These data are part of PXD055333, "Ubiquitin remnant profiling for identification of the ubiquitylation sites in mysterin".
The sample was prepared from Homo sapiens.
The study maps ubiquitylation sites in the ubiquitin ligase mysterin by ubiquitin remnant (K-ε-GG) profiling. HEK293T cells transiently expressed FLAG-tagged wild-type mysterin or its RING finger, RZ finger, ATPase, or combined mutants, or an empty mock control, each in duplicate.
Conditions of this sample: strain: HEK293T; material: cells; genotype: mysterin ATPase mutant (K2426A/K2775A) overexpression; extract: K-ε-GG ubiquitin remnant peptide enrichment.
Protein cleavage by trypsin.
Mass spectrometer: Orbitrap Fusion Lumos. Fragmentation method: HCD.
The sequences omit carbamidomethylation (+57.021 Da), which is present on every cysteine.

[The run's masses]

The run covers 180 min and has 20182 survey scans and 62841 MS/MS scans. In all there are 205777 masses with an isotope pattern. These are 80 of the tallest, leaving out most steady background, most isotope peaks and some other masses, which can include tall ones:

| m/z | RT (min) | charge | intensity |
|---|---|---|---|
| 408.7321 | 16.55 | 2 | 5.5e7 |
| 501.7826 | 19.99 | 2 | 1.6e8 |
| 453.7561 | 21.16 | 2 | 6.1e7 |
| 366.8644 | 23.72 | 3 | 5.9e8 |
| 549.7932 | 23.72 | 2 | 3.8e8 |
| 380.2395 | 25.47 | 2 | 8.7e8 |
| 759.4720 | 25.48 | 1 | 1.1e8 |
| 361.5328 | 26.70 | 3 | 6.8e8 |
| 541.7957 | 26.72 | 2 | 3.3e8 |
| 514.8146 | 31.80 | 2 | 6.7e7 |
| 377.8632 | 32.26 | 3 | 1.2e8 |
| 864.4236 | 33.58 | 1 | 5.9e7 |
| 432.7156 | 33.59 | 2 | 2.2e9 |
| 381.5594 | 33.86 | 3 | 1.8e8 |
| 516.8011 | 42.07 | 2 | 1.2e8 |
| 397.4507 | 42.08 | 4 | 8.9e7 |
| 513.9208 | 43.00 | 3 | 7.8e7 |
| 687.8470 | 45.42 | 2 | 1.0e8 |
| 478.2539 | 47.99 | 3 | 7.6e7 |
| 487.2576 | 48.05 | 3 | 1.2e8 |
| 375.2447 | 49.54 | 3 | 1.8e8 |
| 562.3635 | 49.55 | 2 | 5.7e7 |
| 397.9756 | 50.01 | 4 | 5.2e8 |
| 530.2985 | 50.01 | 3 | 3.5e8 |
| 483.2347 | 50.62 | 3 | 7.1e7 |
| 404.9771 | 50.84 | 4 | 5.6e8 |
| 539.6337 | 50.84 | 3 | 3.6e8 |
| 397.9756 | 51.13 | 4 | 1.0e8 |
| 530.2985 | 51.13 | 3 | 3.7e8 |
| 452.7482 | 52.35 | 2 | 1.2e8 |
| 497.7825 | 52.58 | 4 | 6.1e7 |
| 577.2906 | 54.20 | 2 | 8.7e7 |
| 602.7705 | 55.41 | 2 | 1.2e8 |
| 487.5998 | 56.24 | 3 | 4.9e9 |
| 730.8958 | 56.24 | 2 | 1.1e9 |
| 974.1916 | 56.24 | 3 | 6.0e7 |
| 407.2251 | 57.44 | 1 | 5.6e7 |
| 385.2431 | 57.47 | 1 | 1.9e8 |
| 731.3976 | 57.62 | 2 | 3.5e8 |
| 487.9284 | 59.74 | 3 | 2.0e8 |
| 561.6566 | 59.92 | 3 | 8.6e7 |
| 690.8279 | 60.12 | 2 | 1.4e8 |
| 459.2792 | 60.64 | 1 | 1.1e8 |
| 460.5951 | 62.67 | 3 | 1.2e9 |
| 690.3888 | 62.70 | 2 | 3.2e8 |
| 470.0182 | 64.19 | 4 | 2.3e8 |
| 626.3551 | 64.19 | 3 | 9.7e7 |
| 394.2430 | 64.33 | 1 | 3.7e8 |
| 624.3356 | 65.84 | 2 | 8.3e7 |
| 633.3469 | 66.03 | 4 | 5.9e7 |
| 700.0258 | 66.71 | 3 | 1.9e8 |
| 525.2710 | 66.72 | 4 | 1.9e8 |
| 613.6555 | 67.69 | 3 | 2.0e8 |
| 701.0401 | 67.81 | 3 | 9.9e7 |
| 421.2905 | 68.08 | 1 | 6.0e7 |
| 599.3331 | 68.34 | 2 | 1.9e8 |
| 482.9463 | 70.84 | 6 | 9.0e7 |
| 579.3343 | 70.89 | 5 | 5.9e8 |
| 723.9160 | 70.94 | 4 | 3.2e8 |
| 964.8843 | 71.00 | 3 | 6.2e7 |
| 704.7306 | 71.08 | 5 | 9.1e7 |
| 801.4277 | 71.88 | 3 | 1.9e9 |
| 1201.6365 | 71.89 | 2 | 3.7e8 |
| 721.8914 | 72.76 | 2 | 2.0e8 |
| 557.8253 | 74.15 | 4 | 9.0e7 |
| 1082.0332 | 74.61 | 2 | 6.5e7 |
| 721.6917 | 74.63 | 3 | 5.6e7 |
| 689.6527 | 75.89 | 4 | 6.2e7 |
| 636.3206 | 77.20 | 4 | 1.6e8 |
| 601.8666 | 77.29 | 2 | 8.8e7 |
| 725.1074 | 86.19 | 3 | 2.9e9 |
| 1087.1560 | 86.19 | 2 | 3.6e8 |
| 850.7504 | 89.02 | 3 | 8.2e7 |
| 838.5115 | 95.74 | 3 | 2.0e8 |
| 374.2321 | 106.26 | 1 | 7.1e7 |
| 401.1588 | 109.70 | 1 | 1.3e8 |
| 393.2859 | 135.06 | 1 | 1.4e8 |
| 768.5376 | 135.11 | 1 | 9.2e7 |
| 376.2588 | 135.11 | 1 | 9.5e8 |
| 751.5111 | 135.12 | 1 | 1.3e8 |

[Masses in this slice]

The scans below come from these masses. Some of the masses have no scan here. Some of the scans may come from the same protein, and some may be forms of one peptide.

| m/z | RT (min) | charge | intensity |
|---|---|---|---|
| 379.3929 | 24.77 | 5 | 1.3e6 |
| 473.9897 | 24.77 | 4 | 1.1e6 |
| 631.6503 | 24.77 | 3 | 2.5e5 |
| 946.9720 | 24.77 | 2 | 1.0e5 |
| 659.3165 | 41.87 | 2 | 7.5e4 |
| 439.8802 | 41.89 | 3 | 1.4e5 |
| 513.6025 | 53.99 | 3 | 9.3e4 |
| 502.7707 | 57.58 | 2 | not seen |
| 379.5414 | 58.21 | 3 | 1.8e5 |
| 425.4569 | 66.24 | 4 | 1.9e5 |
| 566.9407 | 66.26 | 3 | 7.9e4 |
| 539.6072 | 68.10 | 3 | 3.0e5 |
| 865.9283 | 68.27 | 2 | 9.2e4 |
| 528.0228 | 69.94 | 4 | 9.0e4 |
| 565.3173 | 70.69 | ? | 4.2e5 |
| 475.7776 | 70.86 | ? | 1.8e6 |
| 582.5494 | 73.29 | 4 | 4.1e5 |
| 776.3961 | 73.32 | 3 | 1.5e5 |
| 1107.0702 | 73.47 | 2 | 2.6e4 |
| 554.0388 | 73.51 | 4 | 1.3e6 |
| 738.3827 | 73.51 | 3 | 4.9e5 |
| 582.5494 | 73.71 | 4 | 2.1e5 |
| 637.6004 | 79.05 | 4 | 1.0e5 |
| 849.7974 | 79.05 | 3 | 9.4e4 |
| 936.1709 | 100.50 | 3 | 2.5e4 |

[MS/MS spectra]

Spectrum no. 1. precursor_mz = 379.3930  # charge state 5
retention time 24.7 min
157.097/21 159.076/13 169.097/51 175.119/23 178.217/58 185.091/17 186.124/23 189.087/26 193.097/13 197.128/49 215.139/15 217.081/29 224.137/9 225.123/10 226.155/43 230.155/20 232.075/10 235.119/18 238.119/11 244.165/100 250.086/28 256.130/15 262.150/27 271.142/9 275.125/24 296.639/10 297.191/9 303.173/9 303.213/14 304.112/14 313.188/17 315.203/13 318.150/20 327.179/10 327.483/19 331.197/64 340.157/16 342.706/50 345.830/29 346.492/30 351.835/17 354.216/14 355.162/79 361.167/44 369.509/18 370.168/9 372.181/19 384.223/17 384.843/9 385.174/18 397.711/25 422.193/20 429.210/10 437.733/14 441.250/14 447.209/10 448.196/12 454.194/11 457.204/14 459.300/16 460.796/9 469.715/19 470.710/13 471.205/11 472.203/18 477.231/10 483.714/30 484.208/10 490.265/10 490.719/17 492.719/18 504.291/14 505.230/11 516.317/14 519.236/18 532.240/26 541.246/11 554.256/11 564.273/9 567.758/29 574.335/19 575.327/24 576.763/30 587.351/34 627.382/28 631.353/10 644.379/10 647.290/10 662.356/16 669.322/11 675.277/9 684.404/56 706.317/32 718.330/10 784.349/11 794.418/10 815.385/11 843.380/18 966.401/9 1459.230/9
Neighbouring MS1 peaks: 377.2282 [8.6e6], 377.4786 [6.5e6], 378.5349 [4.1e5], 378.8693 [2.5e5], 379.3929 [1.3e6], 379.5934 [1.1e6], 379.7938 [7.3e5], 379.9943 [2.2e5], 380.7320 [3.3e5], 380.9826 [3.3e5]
Identified fragments: 244.165 [y2], 331.197 [y3], 169.097 [b2], 361.167 [b10^3], 226.155 [y2-18], 706.317 [b7], 576.763 [b11^2], 567.758 [b11-18^2], 532.240 [b10-18^2], 157.097 [y3-18^2], 422.193 [b8^2], 372.181 [int. PHH], 327.483 [b9^3], 472.203 [b5], 843.380 [b8], 385.174 [b4], 490.719 [b9^2], 313.188 [y3-18], 256.130 [b3], 304.112 [int. SES], 541.246 [b10^2], 454.194 [b5-18], 815.385 [a8], 238.119 [b3-18], 447.209 [int. HHTA], 644.379 [y5], 384.843 [b11^3]
Rank 1: PASESPHHHTAPAK[GG]SPK, 99%

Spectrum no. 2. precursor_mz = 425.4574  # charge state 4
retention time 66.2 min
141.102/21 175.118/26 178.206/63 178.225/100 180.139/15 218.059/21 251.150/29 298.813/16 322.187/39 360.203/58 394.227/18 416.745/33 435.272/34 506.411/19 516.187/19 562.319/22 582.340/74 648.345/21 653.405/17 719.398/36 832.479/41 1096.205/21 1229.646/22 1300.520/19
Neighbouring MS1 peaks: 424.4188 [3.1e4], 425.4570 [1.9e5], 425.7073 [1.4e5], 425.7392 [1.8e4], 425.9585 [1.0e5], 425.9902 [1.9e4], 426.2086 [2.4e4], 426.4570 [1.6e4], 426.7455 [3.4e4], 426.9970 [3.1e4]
Identified fragments: 582.340 [y4], 360.203 [y5^2], 832.479 [y6], 322.187 [y2], 719.398 [y5], 435.272 [y3], 416.745 [y6^2], 251.150 [int. LH], 175.118 [y1], 218.059 [b2]
Rank 1: CGEDYK[GG]LHFIFR, 99%

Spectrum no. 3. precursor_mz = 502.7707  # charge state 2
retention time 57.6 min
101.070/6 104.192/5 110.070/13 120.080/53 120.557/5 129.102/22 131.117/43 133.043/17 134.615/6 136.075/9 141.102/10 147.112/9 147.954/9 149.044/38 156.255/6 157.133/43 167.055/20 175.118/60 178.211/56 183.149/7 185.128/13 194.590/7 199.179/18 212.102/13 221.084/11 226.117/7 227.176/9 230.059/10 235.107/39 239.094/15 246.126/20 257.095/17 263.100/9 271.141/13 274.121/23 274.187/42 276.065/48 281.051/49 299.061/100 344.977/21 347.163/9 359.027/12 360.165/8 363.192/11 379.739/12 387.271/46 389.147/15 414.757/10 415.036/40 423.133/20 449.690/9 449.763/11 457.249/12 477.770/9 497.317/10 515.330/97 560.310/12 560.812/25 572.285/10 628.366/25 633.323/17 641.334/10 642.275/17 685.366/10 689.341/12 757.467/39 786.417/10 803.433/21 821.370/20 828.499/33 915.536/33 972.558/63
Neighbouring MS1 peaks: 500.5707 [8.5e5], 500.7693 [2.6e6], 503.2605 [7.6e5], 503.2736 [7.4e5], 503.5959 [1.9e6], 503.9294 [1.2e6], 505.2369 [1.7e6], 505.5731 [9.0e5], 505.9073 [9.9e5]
Identified fragments: -
Rank 1: unknown

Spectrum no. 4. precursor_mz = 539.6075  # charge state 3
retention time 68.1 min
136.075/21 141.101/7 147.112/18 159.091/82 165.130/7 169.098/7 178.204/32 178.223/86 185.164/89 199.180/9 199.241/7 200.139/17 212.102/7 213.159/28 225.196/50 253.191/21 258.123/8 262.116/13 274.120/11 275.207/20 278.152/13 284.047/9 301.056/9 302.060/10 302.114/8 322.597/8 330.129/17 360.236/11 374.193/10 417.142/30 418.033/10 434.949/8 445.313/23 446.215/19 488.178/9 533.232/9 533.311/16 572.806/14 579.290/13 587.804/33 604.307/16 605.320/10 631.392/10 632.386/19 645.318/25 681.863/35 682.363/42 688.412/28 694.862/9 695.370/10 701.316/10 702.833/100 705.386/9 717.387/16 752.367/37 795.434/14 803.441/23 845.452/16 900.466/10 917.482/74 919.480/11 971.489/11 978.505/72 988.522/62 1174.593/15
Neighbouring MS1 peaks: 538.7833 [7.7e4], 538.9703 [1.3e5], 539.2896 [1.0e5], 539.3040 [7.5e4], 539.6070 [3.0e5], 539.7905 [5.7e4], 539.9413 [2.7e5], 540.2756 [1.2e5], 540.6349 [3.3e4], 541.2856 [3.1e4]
Identified fragments: 702.833 [y12^2], 185.164 [a2], 159.091 [imm(W)], 917.482 [y8], 988.522 [y9], 752.367 [y13^2], 587.804 [y10^2], 417.142 [int. DDW], 213.159 [b2], 688.412 [y6], 645.318 [y11^2], 803.441 [y7], 445.313 [y4], 275.207 [y2], 147.112 [y1], 330.129 [int. VDD], 1174.593 [y10], 579.290 [y10-17^2], 971.489 [y9-17], 274.120 [int. DW-28], 900.466 [y8-17], 631.392 [y5], 488.178 [int. DDWA], 302.114 [int. DW], 258.123 [int. WA]
Rank 1: IVDDWANDGWGLKK, 99%

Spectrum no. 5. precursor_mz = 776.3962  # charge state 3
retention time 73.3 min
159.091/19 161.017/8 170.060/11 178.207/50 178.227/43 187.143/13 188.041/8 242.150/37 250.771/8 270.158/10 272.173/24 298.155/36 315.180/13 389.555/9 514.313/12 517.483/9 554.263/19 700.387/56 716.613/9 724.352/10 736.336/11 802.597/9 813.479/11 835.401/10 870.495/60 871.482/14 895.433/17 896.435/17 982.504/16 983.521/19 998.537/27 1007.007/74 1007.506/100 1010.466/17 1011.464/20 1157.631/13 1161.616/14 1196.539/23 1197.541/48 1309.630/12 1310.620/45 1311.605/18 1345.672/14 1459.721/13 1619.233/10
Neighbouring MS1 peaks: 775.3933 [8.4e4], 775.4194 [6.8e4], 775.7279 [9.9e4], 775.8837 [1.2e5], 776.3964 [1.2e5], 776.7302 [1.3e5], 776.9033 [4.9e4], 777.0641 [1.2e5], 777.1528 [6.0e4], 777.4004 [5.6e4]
Identified fragments: 1007.506 [y16^2 M+1], 1007.007 [y16^2], 870.495 [y6], 700.387 [y4], 298.155 [b2-17], 998.537 [y7], 272.173 [y2], 554.263 [int. PPMID], 159.091 [imm(W)], 1311.605 [b11-18], 1161.616 [y8], 315.180 [b2], 1459.721 [y11], 514.313 [y3], 813.479 [y5]
Rank 1: WKPPMIDNPSYQGIWK[GG]PR, 99%

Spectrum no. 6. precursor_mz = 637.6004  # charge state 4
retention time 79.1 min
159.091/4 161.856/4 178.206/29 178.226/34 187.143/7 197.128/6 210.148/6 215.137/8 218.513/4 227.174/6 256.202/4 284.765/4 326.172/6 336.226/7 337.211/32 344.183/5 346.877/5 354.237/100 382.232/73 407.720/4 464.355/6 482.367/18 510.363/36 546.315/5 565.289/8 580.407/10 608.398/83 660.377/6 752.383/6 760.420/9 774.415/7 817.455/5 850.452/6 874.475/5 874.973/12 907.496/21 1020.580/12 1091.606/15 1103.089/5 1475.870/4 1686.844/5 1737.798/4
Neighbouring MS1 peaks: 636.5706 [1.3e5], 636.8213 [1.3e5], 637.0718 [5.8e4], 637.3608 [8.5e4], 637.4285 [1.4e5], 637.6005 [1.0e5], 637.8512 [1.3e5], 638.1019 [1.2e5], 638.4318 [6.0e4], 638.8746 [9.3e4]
Identified fragments: 907.496 [y7], 1091.606 [y9], 1020.580 [y8], 760.420 [y6], 215.137 [b2], 187.143 [a2], 774.415 [y13^2], 197.128 [b2-18], 326.172 [b3-18], 874.475 [y15^2], 546.315 [y9^2], 344.183 [b3]
Rank 1: LTELTK[GG]SINDNIAIFTEVQKR, 90%

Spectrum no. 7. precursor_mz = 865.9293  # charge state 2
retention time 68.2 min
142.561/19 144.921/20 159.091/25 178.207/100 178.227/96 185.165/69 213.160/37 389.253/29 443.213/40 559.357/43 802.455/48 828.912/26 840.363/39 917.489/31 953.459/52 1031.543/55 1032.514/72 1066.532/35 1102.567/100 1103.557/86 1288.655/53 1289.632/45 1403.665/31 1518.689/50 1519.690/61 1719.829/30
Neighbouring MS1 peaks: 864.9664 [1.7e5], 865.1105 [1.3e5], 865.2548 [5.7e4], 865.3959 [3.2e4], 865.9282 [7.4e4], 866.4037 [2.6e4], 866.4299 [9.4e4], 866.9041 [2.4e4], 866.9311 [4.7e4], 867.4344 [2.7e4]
Against scan 4, the neutral mass is about 114.04 Da heavier. The peaks in common include scan 4's b2. Moved by the same mass: that scan's y2 to 389.253, y4 to 559.357, y6 to 802.455, y7 to 917.489, y8 to 1031.543.
Identified fragments: 1102.567 [y9], 185.165 [a2], 1519.690 [y12 M+1], 1031.543 [y8], 1288.655 [y10], 1518.689 [y12], 802.455 [y6], 559.357 [y4], 443.213 [b4], 213.160 [b2], 917.489 [y7], 1403.665 [y11], 389.253 [y2], 159.091 [imm(W)]
Rank 1: IVDDWANDGWGLK[GG]K, 95%

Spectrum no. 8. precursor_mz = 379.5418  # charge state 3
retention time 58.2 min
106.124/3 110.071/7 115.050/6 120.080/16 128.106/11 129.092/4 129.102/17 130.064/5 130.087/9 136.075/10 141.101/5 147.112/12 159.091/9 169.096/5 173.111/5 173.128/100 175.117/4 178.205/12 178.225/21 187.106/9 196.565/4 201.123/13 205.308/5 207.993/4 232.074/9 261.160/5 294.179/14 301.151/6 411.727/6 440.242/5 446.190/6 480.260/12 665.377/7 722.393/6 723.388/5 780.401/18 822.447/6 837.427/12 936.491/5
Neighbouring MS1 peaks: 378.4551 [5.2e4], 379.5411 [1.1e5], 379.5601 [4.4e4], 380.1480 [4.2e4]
Identified fragments: 173.128 [a2], 129.102 [y1-18], 120.080 [imm(F)], 294.179 [y2], 201.123 [b2], 147.112 [y1], 480.260 [y3], 837.427 [y5], 159.091 [imm(W)], 130.087 [y1-17], 722.393 [y4], 936.491 [y6]
Rank 1: TVVDK[GG]WFK, 99%

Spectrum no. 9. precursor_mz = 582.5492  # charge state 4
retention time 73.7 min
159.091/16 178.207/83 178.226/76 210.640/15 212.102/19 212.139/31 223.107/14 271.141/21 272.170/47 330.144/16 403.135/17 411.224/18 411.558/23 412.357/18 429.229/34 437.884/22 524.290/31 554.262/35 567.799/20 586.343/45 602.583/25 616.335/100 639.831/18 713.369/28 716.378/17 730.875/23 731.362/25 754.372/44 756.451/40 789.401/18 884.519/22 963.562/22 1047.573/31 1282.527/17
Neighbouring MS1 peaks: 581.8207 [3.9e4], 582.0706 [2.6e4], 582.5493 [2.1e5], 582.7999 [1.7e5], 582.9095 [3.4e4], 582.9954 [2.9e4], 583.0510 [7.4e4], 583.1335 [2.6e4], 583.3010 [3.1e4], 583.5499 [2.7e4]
Identified fragments: 616.335 [y10^2], 272.170 [y2], 586.343 [y4], 754.372 [b5], 756.451 [y6], 554.262 [int. PPMID], 429.229 [b2], 1047.573 [y8], 524.290 [y8^2], 411.558 [y10^3 M+1], 730.875 [y12^2], 884.519 [y7], 567.799 [y9^2], 212.102 [int. NP], 411.224 [y10^3], 159.091 [imm(W)]
Rank 1: WK[GG]PPMIDNPSYQGIWKPR, 99%

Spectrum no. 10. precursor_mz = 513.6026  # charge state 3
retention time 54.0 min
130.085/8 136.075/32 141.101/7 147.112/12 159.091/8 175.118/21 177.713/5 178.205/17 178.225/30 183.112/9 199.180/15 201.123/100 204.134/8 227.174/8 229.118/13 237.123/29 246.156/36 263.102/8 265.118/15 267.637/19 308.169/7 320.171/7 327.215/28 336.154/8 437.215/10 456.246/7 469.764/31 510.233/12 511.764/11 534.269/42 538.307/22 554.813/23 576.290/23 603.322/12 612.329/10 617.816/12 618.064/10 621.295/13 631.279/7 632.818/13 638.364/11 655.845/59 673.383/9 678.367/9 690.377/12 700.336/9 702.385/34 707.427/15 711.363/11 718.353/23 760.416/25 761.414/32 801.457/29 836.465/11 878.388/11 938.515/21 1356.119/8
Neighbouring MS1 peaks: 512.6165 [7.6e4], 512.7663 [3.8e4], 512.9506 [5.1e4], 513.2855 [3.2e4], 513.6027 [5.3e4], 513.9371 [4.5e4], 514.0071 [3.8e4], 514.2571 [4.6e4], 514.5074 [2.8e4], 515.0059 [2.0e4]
Identified fragments: 201.123 [a2], 655.845 [y11^2], 246.156 [y2], 702.385 [y5], 469.764 [y7^2], 801.457 [y6], 554.813 [y9^2], 175.118 [y1], 938.515 [y7], 229.118 [b2], 603.322 [y4], 612.329 [y10^2], 308.169 [int. GIH]
Rank 1: DLSDGIHVVK[GG]DAR, 99%

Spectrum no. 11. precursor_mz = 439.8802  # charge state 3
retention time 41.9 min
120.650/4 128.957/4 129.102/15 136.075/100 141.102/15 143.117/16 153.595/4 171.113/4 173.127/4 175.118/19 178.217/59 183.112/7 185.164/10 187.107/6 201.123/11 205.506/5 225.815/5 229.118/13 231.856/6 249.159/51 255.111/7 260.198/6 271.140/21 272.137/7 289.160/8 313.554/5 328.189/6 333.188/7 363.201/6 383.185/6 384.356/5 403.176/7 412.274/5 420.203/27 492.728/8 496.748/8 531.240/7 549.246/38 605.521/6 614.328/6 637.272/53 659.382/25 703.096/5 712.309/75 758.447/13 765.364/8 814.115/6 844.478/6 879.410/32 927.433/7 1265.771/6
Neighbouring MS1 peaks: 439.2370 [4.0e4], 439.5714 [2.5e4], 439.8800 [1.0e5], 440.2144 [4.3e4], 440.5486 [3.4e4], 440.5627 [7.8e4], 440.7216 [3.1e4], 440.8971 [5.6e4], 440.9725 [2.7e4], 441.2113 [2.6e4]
Identified fragments: 136.075 [imm(Y)], 712.309 [y5], 249.159 [a2], 549.246 [y4], 420.203 [y3], 175.118 [y1], 201.123 [int. IS], 289.160 [y2], 403.176 [y3-17], 183.112 [int. IS-18], 272.137 [y2-17], 531.240 [y4-18], 173.127 [int. IS-28]
Rank 1: YISK[GG]YEMNR, 99%

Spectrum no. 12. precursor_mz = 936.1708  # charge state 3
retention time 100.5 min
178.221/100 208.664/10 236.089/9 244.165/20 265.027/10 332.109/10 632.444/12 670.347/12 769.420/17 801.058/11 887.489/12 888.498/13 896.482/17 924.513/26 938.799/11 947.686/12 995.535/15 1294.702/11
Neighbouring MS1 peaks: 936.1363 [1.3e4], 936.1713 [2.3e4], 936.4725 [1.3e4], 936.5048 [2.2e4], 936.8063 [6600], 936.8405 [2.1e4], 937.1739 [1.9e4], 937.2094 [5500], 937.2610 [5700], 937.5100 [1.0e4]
Identified fragments: 924.513 [y9], 244.165 [y2], 769.420 [b6], 670.347 [b5]
Rank 1: LQAK[GG]DVPVAEEVSALFAGELNPVAPK, 60%

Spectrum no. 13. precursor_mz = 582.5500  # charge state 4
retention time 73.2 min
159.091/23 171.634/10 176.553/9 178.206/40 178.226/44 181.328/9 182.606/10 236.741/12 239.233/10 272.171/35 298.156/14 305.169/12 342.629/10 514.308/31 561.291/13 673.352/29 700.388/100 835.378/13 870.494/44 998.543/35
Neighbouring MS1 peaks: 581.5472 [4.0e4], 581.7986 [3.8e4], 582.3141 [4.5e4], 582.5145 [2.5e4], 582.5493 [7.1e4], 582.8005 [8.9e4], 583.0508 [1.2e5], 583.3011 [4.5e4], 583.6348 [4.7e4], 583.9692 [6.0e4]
Same neutral mass as scan 5, at another charge and at about the same time. The peaks in common include that scan's y2, y3, y4, y6 and y7.
Identified fragments: 700.388 [y4], 870.494 [y6], 272.171 [y2], 998.543 [y7], 514.308 [y3], 673.352 [y10^2], 159.091 [imm(W)], 298.156 [b2-17]
Rank 1: WKPPMIDNPSYQGIWK[GG]PR, 90%

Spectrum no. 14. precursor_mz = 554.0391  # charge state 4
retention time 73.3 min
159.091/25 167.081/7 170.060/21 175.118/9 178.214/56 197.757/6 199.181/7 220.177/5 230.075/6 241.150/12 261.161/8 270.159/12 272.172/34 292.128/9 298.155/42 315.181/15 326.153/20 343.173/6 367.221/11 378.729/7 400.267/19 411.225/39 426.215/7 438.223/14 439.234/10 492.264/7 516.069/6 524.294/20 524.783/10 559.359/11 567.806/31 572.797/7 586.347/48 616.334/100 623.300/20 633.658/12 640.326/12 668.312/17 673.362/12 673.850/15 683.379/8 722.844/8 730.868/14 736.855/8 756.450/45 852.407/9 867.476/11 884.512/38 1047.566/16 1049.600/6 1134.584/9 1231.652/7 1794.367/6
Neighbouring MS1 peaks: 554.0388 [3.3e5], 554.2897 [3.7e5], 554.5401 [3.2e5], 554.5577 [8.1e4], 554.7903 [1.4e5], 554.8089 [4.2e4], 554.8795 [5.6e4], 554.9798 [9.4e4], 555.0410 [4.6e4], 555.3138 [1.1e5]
Compared with scan 5, this peptide measures about 114.04 Da lighter. Shared peaks include scan 5's b2 and y2. Shifted by that mass: that scan's y3 to 400.267, y4 to 586.347, y6 to 756.450, y7 to 884.512, y8 to 1047.566.
Identified fragments: 616.334 [y10^2], 586.347 [y4], 756.450 [y6], 298.155 [b2-17], 411.225 [y10^3], 884.512 [y7], 272.172 [y2], 567.806 [y9^2], 159.091 [imm(W)], 623.300 [b5-17], 326.153 [int. PPM], 524.294 [y8^2], 400.267 [y3], 668.312 [int. PPMIDN], 1047.566 [y8], 315.181 [b2], 730.868 [y12^2], 673.362 [y11^2], 640.326 [b5], 633.658 [y16^3], 867.476 [y7-17], 439.234 [int. PPMI], 175.118 [y1], 292.128 [int. YQ], 426.215 [b7-17^2], 1231.652 [y10], 378.729 [y6^2], 492.264 [b4-17], 230.075 [int. DN]
Rank 1: WKPPMIDNPSYQGIWKPR, 99%

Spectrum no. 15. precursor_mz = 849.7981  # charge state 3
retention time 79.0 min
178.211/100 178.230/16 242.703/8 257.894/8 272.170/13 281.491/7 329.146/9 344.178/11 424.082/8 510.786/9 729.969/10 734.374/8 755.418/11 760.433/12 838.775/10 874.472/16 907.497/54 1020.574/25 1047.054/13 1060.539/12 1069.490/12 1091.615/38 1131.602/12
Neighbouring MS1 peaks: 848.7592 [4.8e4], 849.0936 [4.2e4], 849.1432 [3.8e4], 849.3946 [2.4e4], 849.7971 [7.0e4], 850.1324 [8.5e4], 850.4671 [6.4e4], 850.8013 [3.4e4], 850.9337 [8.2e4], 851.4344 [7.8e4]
The same neutral mass as scan 6, in a different charge state and at about the same time. The peaks in common include scan 6's b3, y6, y7, y8, y9 and y15^2.
Identified fragments: 907.497 [y7], 1091.615 [y9], 1020.574 [y8], 874.472 [y15^2], 760.433 [y6], 344.178 [b3], 510.786 [y8^2]
Rank 1: LTELTK[GG]SINDNIAIFTEVQKR, 90%

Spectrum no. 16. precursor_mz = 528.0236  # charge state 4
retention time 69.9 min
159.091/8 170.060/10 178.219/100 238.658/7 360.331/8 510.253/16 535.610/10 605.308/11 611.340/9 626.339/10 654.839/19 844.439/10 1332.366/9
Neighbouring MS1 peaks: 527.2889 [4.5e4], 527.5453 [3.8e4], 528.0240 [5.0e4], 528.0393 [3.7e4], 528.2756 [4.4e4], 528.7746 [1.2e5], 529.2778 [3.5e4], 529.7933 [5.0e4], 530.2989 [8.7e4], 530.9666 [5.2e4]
Identified fragments: 654.839 [y11^2], 605.308 [y5], 626.339 [y10^2], 159.091 [imm(W)]
Rank 1: WMLQK[GG]GFLKEEDLTEK, 60%

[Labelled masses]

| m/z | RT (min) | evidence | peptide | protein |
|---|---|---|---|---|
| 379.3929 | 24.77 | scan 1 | PASESPHHHTAPAK[GG]SPK | CBS |
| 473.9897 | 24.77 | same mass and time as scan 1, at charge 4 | PASESPHHHTAPAK[GG]SPK | CBS |
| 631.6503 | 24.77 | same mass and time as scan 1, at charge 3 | PASESPHHHTAPAK[GG]SPK | CBS |
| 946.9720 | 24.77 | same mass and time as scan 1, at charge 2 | PASESPHHHTAPAK[GG]SPK | CBS |
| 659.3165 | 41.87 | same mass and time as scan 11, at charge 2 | YISK[GG]YEMNR | C3 of Bos taurus, a contaminant |
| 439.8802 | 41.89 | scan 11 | YISK[GG]YEMNR | C3 of Bos taurus, a contaminant |
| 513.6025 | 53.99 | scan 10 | DLSDGIHVVK[GG]DAR | CKAP4 |
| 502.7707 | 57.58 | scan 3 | unknown | - |
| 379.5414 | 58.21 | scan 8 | TVVDK[GG]WFK | CBS |
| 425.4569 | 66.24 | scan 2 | CGEDYK[GG]LHFIFR | CANX (or a close relative) |
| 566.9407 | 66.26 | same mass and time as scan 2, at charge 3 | CGEDYK[GG]LHFIFR | CANX (or a close relative) |
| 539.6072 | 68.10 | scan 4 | IVDDWANDGWGLKK | CANX |
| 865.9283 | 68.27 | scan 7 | IVDDWANDGWGLK[GG]K | CANX |
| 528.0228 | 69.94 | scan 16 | WMLQK[GG]GFLKEEDLTEK (uncertain) | CBS, if the peptide is right |
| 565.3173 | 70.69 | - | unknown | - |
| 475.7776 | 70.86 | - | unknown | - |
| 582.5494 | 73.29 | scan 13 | WKPPMIDNPSYQGIWK[GG]PR | CANX |
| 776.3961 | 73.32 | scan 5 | WKPPMIDNPSYQGIWK[GG]PR | CANX |
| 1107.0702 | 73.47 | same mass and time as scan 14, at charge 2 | WKPPMIDNPSYQGIWKPR | CANX |
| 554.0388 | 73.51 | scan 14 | WKPPMIDNPSYQGIWKPR | CANX |
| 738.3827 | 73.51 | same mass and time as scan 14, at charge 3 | WKPPMIDNPSYQGIWKPR | CANX |
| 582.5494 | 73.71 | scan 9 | WK[GG]PPMIDNPSYQGIWKPR | CANX |
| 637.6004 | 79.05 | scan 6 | LTELTK[GG]SINDNIAIFTEVQKR | CKAP4 |
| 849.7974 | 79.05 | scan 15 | LTELTK[GG]SINDNIAIFTEVQKR | CKAP4 |
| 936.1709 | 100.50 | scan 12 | LQAK[GG]DVPVAEEVSALFAGELNPVAPK (uncertain) | AP3D1, if the peptide is right |

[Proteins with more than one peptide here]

- Scans 1 and 8: 2 peptides of Cystathionine beta-synthase (CBS, P35520). These scans cover residues 59-75 and 318-325 of its 551 residues. Scan 16 may belong here too.
- Scans 2, 4, 5, 7, 9, 13 and 14: 3 peptides of Calnexin (CANX, P27824). These scans cover residues 194-205, 383-400 and 446-459 of its 592 residues. 1 of the peptides could also come from a close relative.
- Scans 6, 10 and 15: 2 peptides of Cytoskeleton-associated protein 4 (CKAP4, Q07065). These scans cover residues 214-226 and 241-261 of its 602 residues.